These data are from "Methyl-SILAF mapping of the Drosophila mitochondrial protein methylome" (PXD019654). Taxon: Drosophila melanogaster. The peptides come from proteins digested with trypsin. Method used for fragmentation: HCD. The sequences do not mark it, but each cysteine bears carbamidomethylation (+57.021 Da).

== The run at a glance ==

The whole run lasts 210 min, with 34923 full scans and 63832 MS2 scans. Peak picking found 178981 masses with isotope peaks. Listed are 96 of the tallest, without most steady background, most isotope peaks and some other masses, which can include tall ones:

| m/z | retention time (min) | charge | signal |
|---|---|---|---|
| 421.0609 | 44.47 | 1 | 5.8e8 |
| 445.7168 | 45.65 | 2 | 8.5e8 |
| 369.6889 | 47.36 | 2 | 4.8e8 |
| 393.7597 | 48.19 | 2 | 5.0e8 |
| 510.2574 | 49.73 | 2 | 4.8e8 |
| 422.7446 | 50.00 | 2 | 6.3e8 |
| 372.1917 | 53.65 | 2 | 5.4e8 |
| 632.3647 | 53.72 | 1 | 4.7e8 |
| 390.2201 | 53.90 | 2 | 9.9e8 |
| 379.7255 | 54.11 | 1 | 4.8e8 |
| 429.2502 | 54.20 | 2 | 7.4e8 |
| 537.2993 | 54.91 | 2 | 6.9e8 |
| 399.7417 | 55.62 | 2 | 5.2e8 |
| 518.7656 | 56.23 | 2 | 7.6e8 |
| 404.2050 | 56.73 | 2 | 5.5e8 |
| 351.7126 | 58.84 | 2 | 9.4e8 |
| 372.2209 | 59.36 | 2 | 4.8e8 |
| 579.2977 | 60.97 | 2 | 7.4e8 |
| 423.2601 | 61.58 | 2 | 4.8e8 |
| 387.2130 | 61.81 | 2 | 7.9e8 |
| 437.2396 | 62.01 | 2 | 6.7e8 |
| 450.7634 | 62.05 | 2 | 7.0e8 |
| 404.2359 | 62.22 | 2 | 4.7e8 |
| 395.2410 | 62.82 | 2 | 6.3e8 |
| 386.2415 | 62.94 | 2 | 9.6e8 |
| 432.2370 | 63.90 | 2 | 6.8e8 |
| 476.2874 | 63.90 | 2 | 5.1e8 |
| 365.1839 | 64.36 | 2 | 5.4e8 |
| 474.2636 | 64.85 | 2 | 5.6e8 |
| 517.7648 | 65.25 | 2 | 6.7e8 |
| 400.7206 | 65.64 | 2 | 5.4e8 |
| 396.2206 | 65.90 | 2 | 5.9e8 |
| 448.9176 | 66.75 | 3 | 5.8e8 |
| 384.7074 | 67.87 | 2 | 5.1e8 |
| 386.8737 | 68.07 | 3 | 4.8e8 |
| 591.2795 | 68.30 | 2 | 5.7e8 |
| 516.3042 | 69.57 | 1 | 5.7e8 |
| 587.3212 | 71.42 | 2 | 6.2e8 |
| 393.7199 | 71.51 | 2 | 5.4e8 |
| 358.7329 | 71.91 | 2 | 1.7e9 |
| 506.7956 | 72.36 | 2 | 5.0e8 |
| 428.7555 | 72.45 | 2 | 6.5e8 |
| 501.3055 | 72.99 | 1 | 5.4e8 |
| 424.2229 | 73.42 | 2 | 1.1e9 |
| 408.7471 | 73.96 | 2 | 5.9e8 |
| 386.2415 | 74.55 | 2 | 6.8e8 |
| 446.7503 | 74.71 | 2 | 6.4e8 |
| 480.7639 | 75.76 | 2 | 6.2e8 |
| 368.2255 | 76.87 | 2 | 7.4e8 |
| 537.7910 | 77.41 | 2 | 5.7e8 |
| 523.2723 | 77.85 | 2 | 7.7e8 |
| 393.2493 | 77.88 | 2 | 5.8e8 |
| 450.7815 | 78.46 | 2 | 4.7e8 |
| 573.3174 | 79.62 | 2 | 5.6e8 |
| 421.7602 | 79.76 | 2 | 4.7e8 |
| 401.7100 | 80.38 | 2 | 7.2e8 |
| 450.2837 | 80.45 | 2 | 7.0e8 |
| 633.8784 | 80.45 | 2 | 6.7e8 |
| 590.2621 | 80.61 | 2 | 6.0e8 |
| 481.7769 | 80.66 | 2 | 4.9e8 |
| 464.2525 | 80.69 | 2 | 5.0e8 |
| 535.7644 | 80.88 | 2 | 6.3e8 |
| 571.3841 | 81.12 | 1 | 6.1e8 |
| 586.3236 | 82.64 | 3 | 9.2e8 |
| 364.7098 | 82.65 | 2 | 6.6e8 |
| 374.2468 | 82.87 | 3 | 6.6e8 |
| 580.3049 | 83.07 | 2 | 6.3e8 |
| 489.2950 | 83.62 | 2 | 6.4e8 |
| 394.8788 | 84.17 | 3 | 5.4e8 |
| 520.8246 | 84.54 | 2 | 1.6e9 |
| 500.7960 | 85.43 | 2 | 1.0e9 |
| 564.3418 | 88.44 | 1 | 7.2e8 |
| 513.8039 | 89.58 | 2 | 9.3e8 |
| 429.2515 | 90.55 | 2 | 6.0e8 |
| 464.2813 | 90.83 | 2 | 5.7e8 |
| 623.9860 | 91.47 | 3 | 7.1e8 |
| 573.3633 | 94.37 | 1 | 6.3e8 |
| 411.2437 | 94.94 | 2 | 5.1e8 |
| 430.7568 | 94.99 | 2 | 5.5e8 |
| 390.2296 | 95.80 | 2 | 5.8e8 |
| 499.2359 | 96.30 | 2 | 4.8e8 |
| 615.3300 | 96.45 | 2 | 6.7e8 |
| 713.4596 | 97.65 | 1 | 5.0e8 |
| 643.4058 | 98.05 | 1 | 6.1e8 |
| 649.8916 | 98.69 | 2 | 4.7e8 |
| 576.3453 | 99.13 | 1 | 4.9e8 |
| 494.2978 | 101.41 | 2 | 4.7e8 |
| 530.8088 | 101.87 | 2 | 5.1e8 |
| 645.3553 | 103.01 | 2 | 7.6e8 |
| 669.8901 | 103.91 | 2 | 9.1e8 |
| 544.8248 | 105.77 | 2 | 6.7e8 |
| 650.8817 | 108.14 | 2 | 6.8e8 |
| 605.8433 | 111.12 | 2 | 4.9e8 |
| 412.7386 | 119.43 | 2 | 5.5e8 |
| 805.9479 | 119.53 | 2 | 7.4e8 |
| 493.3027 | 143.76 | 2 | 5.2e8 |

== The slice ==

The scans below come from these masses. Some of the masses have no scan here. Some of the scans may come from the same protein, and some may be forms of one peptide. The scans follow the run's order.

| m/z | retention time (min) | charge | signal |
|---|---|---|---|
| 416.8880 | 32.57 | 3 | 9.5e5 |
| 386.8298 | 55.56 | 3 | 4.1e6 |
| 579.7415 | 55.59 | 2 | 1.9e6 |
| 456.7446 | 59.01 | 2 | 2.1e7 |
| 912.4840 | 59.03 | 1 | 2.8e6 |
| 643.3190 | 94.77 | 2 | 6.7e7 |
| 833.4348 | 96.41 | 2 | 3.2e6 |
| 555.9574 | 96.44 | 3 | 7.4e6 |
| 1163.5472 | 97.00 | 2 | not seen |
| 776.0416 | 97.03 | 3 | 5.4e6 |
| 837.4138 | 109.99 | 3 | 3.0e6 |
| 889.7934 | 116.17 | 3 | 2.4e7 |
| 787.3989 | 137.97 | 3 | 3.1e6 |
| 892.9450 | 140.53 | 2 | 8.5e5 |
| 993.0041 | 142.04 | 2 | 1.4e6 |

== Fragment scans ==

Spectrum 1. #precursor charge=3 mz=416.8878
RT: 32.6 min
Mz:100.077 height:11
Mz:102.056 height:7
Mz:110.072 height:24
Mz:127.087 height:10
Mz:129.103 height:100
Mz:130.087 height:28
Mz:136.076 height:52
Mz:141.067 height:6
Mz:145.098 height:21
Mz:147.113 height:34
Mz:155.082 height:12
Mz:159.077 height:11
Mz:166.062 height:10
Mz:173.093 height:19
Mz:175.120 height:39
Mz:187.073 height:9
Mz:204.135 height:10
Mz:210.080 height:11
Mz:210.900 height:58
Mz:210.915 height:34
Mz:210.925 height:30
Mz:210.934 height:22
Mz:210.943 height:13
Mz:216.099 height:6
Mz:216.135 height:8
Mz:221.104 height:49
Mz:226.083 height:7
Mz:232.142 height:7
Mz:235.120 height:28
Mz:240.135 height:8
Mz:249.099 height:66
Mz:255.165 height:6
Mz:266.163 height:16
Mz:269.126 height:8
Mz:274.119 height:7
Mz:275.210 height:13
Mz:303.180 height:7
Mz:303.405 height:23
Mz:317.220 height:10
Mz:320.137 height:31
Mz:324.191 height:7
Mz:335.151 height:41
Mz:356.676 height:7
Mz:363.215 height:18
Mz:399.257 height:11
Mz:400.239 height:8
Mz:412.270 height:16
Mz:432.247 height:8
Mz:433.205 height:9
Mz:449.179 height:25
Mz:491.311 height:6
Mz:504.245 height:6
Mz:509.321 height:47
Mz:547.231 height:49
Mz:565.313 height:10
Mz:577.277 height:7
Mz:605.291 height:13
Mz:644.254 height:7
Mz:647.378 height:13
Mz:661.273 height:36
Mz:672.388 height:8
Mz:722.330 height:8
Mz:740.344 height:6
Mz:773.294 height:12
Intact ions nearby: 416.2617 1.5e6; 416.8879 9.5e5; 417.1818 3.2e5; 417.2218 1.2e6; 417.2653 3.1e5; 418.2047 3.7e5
Call: [Gln->pyro-Glu]-QHAEKYPHKK
Reliability: very strong, 99%
Annotation: 102.056 -> imm(E) | 110.072 -> imm(H) | 129.103 -> y1-H2O | 130.087 -> y1-NH3 | 136.076 -> imm(Y) | 147.113 -> y1 | 221.104 -> a2 | 249.099 -> b2 | 255.165 -> y4++ | 275.210 -> y2 | 320.137 -> b3 | 363.215 -> PHK internal | 412.270 -> y3 | 449.179 -> b4 | 491.311 -> y4-H2O | 509.321 -> y4 | 577.277 -> b5 | 672.388 -> y5 | 722.330 -> b6-H2O | 740.344 -> b6

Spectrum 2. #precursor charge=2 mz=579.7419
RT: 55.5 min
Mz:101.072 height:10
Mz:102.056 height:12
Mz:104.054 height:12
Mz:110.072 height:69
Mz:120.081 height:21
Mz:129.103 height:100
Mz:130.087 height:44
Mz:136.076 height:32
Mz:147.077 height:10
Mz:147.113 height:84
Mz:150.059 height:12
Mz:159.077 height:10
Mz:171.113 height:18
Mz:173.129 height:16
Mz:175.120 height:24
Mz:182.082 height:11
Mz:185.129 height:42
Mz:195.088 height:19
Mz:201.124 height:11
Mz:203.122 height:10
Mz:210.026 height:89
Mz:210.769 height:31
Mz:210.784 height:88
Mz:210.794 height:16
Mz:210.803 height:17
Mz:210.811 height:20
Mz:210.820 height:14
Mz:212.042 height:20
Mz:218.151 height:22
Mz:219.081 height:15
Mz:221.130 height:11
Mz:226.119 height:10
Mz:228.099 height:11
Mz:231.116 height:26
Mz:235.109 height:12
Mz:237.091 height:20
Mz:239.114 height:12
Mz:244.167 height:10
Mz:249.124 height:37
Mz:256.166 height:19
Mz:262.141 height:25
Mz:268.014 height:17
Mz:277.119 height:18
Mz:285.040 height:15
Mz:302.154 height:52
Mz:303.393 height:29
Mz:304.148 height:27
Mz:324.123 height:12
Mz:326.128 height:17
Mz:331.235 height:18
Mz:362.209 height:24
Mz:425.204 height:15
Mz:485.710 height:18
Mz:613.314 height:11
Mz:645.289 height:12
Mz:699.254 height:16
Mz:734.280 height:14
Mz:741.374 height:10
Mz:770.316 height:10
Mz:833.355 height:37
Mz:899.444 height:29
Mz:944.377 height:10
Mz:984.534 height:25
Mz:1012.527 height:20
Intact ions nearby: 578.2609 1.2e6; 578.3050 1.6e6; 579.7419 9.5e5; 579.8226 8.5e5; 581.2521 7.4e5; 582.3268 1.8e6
Call: MGHGMGYYDK
Reliability: very strong, 99%
Annotation: 104.054 -> imm(M) | 110.072 -> imm(H) | 129.103 -> y1-H2O | 130.087 -> y1-NH3 | 136.076 -> imm(Y) | 147.113 -> y1 | 262.141 -> y2 | 326.128 -> b3 | 425.204 -> y3 | 485.710 -> y8++ | 645.289 -> y5 | 734.280 -> b7 | 833.355 -> y7

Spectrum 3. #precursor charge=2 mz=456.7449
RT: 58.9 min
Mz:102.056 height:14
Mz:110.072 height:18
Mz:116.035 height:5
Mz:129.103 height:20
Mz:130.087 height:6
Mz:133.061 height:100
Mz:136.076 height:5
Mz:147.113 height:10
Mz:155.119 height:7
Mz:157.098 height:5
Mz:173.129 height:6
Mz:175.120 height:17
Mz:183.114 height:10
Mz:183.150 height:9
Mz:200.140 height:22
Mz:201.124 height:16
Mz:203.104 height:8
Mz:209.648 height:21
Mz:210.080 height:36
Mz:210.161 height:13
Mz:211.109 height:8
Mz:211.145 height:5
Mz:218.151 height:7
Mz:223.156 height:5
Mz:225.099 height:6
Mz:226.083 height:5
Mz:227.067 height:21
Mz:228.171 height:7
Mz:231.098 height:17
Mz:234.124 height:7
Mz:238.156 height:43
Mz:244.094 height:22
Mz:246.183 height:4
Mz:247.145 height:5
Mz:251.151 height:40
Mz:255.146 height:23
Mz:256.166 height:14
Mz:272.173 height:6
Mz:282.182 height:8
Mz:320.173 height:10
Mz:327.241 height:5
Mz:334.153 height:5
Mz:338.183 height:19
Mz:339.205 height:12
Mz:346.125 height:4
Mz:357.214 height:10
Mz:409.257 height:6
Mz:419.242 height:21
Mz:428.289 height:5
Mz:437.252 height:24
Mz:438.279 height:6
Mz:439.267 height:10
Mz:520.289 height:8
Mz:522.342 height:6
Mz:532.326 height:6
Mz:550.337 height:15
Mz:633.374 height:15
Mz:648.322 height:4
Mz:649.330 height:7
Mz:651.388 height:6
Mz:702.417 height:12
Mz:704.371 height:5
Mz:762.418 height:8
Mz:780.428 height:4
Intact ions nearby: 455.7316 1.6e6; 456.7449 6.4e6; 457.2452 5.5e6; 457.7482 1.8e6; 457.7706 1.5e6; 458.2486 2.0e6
Call: LHSVITEN
Reliability: very strong, 99%
Annotation: 102.056 -> imm(E) | 110.072 -> imm(H) | 116.035 -> y1-NH3 | 133.061 -> y1 | 223.156 -> a2 | 244.094 -> y2-H2O | 251.151 -> b2 | 320.173 -> b3-H2O | 338.183 -> b3 | 346.125 -> y3-NH3 | 409.257 -> a4 | 419.242 -> b4-H2O | 437.252 -> b4 | 522.342 -> a5 | 532.326 -> b5-H2O | 550.337 -> b5 | 633.374 -> b6-H2O | 651.388 -> b6 | 762.418 -> b7-H2O | 780.428 -> b7

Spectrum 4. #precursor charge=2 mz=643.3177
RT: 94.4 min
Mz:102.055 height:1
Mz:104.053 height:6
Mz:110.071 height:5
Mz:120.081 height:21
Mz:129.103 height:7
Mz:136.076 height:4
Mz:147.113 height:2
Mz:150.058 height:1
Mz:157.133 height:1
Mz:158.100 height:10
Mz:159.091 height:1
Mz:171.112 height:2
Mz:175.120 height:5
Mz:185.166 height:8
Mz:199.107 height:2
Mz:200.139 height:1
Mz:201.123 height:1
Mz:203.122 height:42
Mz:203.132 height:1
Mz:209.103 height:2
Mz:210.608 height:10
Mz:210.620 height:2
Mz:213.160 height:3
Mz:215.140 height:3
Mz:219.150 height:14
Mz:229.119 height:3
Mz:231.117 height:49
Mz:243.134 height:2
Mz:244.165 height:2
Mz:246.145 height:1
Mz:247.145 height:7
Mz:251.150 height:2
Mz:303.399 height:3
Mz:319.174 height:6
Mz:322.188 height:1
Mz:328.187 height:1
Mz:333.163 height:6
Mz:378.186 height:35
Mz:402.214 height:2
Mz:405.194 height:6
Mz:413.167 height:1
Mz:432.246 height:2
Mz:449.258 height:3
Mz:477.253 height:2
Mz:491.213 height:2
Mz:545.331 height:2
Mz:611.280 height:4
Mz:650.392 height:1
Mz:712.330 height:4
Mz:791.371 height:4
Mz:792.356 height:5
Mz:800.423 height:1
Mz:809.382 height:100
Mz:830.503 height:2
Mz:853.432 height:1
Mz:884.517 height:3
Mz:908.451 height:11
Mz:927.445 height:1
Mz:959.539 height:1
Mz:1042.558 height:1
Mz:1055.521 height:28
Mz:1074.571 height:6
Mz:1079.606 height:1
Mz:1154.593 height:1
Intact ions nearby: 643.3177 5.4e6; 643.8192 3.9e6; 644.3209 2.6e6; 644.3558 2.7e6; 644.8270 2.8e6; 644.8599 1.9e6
Call: MVFVPTYEGSR
Reliability: very strong, 99%
Annotation: 102.055 -> imm(E) | 104.053 -> imm(M) | 120.081 -> imm(F) | 136.076 -> imm(Y) | 171.112 -> PT-CO internal | 175.120 -> y1 | 199.107 -> PT internal | 203.122 -> a2 | 219.150 -> VF-CO internal | 231.117 -> b2 | 247.145 -> VF internal | 319.174 -> y3 | 378.186 -> b3 | 405.194 -> y7++ | 449.258 -> a4 | 477.253 -> b4 | 491.213 -> PTYE internal | 611.280 -> y5 | 712.330 -> y6 | 791.371 -> y7-H2O | 792.356 -> y7-NH3 | 809.382 -> y7 | 908.451 -> y8 | 1055.521 -> y9 | 1154.593 -> y10
Probable co-eluting peptide: VLDESVVLVEGK (2+), giving 147.113 -> y1 | 213.160 -> b2 | 328.187 -> b3 | 432.246 -> y4 | 545.331 -> y5 | 830.503 -> y8 | 959.539 -> y9 | 1074.571 -> y10

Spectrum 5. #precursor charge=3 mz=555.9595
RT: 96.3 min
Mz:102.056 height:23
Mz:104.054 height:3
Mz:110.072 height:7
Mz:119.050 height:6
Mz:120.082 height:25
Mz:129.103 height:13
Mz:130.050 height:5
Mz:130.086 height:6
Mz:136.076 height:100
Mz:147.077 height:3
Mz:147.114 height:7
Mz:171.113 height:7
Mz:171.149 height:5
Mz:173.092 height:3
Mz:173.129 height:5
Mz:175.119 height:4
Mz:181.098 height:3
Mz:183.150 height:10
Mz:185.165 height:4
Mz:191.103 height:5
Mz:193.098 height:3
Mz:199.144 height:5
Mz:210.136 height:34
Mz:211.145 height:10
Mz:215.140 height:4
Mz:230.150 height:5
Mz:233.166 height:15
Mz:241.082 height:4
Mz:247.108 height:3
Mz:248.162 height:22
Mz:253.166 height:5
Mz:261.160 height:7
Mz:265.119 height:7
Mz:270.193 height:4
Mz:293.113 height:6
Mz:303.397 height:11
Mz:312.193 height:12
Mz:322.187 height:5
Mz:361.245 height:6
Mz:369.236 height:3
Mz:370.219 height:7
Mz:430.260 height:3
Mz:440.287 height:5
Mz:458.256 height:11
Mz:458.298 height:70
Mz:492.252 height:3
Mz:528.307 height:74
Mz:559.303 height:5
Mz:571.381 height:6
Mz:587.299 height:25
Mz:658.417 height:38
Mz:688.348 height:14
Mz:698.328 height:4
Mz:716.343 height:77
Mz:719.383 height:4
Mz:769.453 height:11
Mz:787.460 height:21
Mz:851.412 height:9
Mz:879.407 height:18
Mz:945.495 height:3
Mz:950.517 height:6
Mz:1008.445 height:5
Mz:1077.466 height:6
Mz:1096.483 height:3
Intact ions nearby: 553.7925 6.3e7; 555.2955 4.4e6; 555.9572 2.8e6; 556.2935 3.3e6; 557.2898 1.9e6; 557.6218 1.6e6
Call: LRGMEEYESLPLTK
Reliability: very strong, 99%
Annotation: 102.056 -> imm(E) | 104.054 -> imm(M) | 129.103 -> y1-H2O | 130.086 -> y1-NH3 | 136.076 -> imm(Y) | 147.114 -> y1 | 183.150 -> LP-CO internal | 211.145 -> LP internal | 215.140 -> LT internal | 230.150 -> y2-H2O | 248.162 -> y2 | 253.166 -> b2-NH3 | 265.119 -> EY-CO internal | 270.193 -> b2 | 293.113 -> EY internal | 312.193 -> PLT internal | 361.245 -> y3 | 430.260 -> a4 | 440.287 -> y4-H2O | 458.256 -> b4 | 458.298 -> y4 | 559.303 -> a5 | 571.381 -> y5 | 587.299 -> b5 | 658.417 -> y6 | 688.348 -> a6 | 698.328 -> b6-H2O | 716.343 -> b6 | 769.453 -> y7-H2O | 787.460 -> y7 | 851.412 -> a7 | 879.407 -> b7 | 950.517 -> y8 | 1008.445 -> b8 | 1077.466 -> b9-H2O

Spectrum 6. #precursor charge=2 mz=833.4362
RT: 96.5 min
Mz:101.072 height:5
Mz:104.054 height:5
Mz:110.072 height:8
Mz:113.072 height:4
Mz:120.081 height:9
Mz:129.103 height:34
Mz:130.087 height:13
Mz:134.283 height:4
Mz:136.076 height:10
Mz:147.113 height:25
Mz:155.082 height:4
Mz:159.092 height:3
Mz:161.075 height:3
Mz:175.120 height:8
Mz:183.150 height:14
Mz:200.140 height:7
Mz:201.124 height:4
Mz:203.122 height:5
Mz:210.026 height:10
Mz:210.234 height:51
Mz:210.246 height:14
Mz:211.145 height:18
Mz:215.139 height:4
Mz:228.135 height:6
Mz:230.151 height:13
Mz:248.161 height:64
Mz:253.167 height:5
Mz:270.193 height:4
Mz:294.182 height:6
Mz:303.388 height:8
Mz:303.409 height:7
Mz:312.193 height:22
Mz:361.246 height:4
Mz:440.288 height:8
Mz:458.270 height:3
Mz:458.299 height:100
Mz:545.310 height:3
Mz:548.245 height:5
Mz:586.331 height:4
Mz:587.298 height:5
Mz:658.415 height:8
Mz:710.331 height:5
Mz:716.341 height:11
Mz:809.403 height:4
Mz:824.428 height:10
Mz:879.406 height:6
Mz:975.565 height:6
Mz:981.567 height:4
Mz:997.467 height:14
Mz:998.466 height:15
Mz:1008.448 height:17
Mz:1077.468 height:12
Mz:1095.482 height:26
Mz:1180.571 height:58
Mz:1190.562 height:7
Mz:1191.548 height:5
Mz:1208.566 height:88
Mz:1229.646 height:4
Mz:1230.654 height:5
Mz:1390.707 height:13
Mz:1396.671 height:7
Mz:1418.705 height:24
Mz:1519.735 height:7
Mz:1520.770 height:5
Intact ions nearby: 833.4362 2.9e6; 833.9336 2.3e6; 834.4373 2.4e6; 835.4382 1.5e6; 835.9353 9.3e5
The same neutral mass as scan 5, in a different charge state and at about the same time. Recurring here: scan 5's b6, b7, b8, y1, y2, y3, y4 and y6.
Call: LRGMEEYESLPLTK
Reliability: very strong, 99%
Annotation: 104.054 -> imm(M) | 129.103 -> y1-H2O | 130.087 -> y1-NH3 | 136.076 -> imm(Y) | 147.113 -> y1 | 183.150 -> LP-CO internal | 201.124 -> SL internal | 211.145 -> LP internal | 215.139 -> LT internal | 230.151 -> y2-H2O | 248.161 -> y2 | 253.167 -> b2-NH3 | 270.193 -> b2 | 294.182 -> PLT-H2O internal | 312.193 -> PLT internal | 361.246 -> y3 | 440.288 -> y4-H2O | 458.299 -> y4 | 548.245 -> b9++ | 587.298 -> b5 | 658.415 -> y6 | 716.341 -> b6 | 824.428 -> parent-H2O++ | 879.406 -> b7 | 1008.448 -> b8 | 1077.468 -> b9-H2O | 1095.482 -> b9 | 1180.571 -> a10 | 1190.562 -> b10-H2O | 1191.548 -> b10-NH3 | 1208.566 -> b10 | 1390.707 -> a12 | 1396.671 -> y12 | 1418.705 -> b12

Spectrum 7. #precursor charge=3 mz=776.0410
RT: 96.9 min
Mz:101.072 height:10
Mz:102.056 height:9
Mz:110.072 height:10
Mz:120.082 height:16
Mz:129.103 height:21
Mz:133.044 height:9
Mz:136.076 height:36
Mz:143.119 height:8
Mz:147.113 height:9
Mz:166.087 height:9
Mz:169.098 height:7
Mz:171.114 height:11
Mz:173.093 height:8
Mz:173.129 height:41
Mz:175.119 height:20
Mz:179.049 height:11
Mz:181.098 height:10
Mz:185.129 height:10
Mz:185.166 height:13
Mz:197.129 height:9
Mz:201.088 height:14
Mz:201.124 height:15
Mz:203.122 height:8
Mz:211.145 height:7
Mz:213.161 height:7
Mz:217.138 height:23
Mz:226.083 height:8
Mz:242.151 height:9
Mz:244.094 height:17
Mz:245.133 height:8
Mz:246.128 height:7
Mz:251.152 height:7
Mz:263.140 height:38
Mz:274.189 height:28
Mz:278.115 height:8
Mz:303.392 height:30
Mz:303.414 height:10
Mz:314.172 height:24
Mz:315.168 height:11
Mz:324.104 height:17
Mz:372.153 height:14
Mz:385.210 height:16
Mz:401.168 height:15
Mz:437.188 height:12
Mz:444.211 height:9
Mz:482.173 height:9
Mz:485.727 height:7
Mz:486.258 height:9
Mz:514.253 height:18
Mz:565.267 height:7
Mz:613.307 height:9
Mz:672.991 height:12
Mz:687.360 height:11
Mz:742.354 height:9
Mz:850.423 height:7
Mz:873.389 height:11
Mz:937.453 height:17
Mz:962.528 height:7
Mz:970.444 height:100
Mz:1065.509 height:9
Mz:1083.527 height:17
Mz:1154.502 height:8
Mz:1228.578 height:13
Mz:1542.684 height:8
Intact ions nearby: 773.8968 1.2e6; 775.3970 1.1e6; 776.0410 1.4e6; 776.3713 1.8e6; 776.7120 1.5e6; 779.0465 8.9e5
Call: SLNEQIVSNEELPMESHDVR
Reliability: very strong, 99%
Annotation: 101.072 -> imm(Q) | 102.056 -> imm(E) | 110.072 -> imm(H) | 173.129 -> a2 | 175.119 -> y1 | 201.124 -> b2 | 274.189 -> y2 | 315.168 -> b3 | 372.153 -> NEQ internal | 444.211 -> b4 | 485.727 -> y8++ | 613.307 -> y5 | 742.354 -> y6 | 873.389 -> y7 | 970.444 -> y8 | 1065.509 -> y9-H2O | 1083.527 -> y9 | 1542.684 -> y13

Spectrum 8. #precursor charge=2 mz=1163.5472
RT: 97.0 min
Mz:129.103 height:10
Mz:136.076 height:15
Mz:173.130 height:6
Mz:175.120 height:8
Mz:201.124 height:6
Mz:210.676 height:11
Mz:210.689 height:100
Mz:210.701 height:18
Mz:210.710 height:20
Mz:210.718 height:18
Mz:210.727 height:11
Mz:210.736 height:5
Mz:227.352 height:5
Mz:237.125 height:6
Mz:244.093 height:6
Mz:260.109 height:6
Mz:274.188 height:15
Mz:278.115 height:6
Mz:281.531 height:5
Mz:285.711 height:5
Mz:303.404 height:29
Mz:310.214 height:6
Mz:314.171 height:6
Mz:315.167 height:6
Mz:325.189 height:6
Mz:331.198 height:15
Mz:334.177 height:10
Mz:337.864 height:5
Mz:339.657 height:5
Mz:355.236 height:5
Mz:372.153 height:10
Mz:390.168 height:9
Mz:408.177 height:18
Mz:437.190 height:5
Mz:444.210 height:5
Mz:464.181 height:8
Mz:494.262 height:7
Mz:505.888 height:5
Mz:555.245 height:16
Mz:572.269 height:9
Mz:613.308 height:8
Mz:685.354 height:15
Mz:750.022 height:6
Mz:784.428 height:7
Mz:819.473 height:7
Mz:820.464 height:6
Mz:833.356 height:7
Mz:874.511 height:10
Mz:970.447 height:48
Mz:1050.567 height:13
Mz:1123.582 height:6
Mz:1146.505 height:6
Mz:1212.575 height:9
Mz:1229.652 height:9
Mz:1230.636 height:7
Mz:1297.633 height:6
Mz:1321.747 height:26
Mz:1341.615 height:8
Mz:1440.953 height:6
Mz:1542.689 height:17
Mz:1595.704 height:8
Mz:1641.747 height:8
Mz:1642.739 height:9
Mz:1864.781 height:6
The same neutral mass as scan 7, in a different charge state and at about the same time. Recurring here: scan 7's b2, b3, b4, y1, y2, y5, y8 and y13.
Call: SLNEQIVSNEELPMESHDVR
Reliability: strong, 90%
Annotation: 173.130 -> a2 | 175.120 -> y1 | 201.124 -> b2 | 274.188 -> y2 | 315.167 -> b3 | 372.153 -> NEQ internal | 444.210 -> b4 | 555.245 -> b5-NH3 | 572.269 -> b5 | 613.308 -> y5 | 685.354 -> b6 | 784.428 -> b7 | 970.447 -> y8 | 1212.575 -> y10 | 1341.615 -> y11 | 1542.689 -> y13 | 1641.747 -> y14 | 1642.739 -> y14 iso1

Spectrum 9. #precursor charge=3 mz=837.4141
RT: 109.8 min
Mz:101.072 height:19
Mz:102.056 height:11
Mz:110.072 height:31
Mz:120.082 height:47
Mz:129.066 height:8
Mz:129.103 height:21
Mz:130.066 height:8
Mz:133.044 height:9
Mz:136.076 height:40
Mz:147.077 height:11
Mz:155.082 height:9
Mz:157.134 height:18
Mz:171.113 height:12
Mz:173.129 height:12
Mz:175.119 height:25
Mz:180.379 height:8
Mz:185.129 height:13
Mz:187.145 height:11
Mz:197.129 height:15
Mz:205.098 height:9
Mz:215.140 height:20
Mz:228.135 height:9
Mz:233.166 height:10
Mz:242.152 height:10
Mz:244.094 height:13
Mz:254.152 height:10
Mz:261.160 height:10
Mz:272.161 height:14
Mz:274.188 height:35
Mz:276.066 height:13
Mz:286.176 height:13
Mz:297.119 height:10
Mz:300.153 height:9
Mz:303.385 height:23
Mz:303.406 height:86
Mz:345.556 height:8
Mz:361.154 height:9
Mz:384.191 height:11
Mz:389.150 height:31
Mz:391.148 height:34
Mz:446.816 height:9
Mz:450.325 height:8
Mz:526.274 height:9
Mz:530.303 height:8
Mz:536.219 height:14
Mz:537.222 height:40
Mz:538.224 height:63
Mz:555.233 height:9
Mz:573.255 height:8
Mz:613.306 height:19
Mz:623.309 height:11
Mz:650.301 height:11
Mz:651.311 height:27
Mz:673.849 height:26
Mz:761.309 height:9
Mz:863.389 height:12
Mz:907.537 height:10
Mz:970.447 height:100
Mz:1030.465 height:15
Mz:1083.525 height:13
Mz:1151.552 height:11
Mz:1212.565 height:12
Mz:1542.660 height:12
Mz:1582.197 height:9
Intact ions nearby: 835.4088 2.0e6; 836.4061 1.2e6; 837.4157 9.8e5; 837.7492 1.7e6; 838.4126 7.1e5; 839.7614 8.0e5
Relative to scan 7, the neutral mass is about 184.12 Da heavier. Shared peaks include scan 7's y1, y2, y5, y8 and y9.
Call: ALSLNEQIVSNEELPMESHDVR
Reliability: strong, 90%
Annotation: 101.072 -> imm(Q) | 102.056 -> imm(E) | 110.072 -> imm(H) | 157.134 -> a2 | 175.119 -> y1 | 185.129 -> b2 | 254.152 -> b3-H2O | 272.161 -> b3 | 274.188 -> y2 | 526.274 -> y4 | 613.306 -> y5 | 970.447 -> y8 | 1083.525 -> y9 | 1212.565 -> y10

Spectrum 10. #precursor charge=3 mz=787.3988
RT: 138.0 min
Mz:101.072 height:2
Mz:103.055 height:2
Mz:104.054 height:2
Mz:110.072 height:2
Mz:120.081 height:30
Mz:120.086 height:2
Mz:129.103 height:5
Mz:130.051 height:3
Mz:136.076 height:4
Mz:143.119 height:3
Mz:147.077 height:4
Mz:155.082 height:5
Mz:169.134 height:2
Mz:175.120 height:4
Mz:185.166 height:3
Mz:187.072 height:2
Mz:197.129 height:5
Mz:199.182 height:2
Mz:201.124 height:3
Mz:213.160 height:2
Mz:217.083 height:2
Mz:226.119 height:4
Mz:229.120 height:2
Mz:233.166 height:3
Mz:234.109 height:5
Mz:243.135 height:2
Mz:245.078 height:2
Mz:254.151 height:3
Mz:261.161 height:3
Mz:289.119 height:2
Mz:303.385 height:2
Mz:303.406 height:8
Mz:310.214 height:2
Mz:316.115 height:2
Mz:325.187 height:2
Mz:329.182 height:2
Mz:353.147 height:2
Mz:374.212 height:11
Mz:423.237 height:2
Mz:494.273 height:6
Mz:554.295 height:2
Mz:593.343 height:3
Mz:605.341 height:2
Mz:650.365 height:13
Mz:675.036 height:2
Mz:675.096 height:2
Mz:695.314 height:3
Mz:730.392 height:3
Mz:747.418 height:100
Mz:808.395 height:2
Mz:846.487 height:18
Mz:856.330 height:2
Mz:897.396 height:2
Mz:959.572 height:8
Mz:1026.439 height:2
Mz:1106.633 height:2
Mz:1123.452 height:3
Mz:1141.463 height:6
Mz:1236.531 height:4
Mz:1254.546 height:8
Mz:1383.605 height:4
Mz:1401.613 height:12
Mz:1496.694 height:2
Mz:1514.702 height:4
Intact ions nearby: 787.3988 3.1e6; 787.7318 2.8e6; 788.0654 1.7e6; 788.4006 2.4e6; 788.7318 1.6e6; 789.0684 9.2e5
Call: EDAMTNGHGIDLFIVPGVAFTR
Reliability: very strong, 99%
Annotation: 104.054 -> imm(M) | 110.072 -> imm(H) | 120.081 -> imm(F) | 155.082 -> PG internal | 169.134 -> VP-CO internal | 175.120 -> y1 | 185.166 -> IV-CO internal | 187.072 -> DA internal | 197.129 -> VP internal | 201.124 -> ID-CO internal | 213.160 -> IV internal | 217.083 -> a2 | 229.120 -> ID internal | 233.166 -> LF-CO internal | 245.078 -> b2 | 254.151 -> VPG internal | 261.161 -> LF internal | 310.214 -> IVP internal | 316.115 -> b3 | 325.187 -> PGVA internal | 374.212 -> y7++ | 423.237 -> y3 | 494.273 -> y4 | 593.343 -> y5 | 650.365 -> y6 | 730.392 -> y7-NH3 | 747.418 -> y7 | 846.487 -> y8 | 856.330 -> b8 | 959.572 -> y9 | 1026.439 -> b10 | 1106.633 -> y10 | 1123.452 -> b11-H2O | 1141.463 -> b11 | 1236.531 -> b12-H2O | 1254.546 -> b12 | 1383.605 -> b13-H2O | 1401.613 -> b13 | 1496.694 -> b14-H2O | 1514.702 -> b14

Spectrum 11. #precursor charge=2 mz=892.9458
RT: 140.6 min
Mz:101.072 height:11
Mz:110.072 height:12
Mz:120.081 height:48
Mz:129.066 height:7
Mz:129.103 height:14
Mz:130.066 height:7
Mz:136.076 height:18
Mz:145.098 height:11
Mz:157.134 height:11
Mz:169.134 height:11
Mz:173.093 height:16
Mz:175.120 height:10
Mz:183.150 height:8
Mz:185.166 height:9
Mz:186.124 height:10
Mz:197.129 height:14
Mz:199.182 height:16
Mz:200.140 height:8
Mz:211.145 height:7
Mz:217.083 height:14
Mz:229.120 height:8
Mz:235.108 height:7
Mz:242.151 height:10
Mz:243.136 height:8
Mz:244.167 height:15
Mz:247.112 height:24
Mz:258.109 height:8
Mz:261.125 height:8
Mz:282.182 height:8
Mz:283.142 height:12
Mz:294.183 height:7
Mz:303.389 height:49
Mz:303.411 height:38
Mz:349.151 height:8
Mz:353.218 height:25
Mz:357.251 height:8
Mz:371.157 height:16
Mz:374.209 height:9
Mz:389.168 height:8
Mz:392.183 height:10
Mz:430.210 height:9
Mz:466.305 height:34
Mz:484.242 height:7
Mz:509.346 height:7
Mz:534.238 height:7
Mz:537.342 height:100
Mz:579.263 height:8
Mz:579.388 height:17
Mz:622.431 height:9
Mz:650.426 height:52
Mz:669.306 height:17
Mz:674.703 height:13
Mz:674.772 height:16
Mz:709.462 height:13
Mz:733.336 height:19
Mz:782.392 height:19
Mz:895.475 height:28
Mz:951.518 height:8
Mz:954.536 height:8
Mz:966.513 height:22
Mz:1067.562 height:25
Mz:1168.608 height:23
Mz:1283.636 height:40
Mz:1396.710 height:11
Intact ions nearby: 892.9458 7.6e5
Call: TASELDTTALLSEMFR
Reliability: very strong, 99%
Annotation: 120.081 -> imm(F) | 145.098 -> a2 | 173.093 -> b2 | 175.120 -> y1 | 371.157 -> b4-H2O | 389.168 -> b4 | 484.242 -> b5-H2O | 669.306 -> y5 | 782.392 -> y6 | 895.475 -> y7 | 966.513 -> y8 | 1067.562 -> y9 | 1168.608 -> y10 | 1283.636 -> y11 | 1396.710 -> y12

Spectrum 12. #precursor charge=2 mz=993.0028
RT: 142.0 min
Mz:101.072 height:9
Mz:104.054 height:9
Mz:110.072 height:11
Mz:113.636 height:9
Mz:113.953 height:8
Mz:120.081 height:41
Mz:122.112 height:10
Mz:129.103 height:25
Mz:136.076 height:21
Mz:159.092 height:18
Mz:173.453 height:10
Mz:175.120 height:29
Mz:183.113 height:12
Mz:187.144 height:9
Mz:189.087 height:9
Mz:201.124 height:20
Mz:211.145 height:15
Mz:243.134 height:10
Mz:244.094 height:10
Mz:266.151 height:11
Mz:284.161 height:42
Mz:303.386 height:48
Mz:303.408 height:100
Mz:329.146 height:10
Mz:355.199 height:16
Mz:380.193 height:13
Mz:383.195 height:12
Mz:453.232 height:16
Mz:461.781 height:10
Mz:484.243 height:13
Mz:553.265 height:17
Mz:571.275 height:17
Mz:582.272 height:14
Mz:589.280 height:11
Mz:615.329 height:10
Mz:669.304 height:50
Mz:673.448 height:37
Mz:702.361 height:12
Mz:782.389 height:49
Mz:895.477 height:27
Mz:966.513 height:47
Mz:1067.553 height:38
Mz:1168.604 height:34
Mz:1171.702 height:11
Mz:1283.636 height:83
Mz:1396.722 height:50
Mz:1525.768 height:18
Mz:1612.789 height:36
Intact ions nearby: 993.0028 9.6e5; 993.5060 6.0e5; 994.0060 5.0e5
Compared with scan 11, the neutral mass is about 200.11 Da heavier. Shared peaks include that scan's y5, y6, y7, y8, y9, y10, y11 and y12. Shifted by that mass: scan 11's b4 to 589.280 (b6 here).
Call: LSTASELDTTALLSEMFR
Reliability: very strong, 99%
Annotation: 104.054 -> imm(M) | 120.081 -> imm(F) | 175.120 -> y1 | 183.113 -> b2-H2O | 189.087 -> ST internal | 201.124 -> b2 | 243.134 -> EL internal | 284.161 -> b3-H2O | 355.199 -> b4-H2O | 453.232 -> y3 | 571.275 -> b6-H2O | 582.272 -> y4 | 589.280 -> b6 | 669.304 -> y5 | 702.361 -> b7 | 782.389 -> y6 | 895.477 -> y7 | 966.513 -> y8 | 1067.553 -> y9 | 1168.604 -> y10 | 1283.636 -> y11 | 1396.722 -> y12 | 1525.768 -> y13 | 1612.789 -> y14

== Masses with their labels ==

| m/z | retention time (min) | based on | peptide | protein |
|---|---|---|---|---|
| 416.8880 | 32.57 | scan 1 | [Gln->pyro-Glu]-QHAEKYPHKK | 5-formyltetrahydrofolate cyclo-ligase (H9XQB1) |
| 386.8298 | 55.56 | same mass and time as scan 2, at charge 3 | MGHGMGYYDK | 5-formyltetrahydrofolate cyclo-ligase (H9XQB1) |
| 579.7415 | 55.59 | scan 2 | MGHGMGYYDK | 5-formyltetrahydrofolate cyclo-ligase (H9XQB1) |
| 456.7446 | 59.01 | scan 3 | LHSVITEN | 5-formyltetrahydrofolate cyclo-ligase (H9XQB1) |
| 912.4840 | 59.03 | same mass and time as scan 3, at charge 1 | LHSVITEN | 5-formyltetrahydrofolate cyclo-ligase (H9XQB1) |
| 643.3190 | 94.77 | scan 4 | MVFVPTYEGSR | 5-formyltetrahydrofolate cyclo-ligase (H9XQB1) |
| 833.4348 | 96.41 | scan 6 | LRGMEEYESLPLTK | 5-formyltetrahydrofolate cyclo-ligase (H9XQB1) |
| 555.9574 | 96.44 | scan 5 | LRGMEEYESLPLTK | 5-formyltetrahydrofolate cyclo-ligase (H9XQB1) |
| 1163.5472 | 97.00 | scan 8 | SLNEQIVSNEELPMESHDVR | 5-formyltetrahydrofolate cyclo-ligase (H9XQB1) |
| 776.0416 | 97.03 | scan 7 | SLNEQIVSNEELPMESHDVR | 5-formyltetrahydrofolate cyclo-ligase (H9XQB1) |
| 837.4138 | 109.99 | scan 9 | ALSLNEQIVSNEELPMESHDVR | 5-formyltetrahydrofolate cyclo-ligase (H9XQB1) |
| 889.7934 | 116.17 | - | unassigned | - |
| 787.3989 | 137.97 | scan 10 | EDAMTNGHGIDLFIVPGVAFTR | 5-formyltetrahydrofolate cyclo-ligase (H9XQB1) |
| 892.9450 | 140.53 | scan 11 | TASELDTTALLSEMFR | 5-formyltetrahydrofolate cyclo-ligase (H9XQB1) |
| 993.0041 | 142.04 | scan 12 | LSTASELDTTALLSEMFR | 5-formyltetrahydrofolate cyclo-ligase (H9XQB1) |

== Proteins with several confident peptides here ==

- Scans 1, 2, 3, 4, 5, 6, 7, 8, 9, 10, 11 and 12: 10 peptides of 5-formyltetrahydrofolate cyclo-ligase (CG34424-RA, H9XQB1). These scans cover residues 75-92, 96-106, 112-125, 138-159, 164-173, 177-186 and 191-220 of its 220 residues.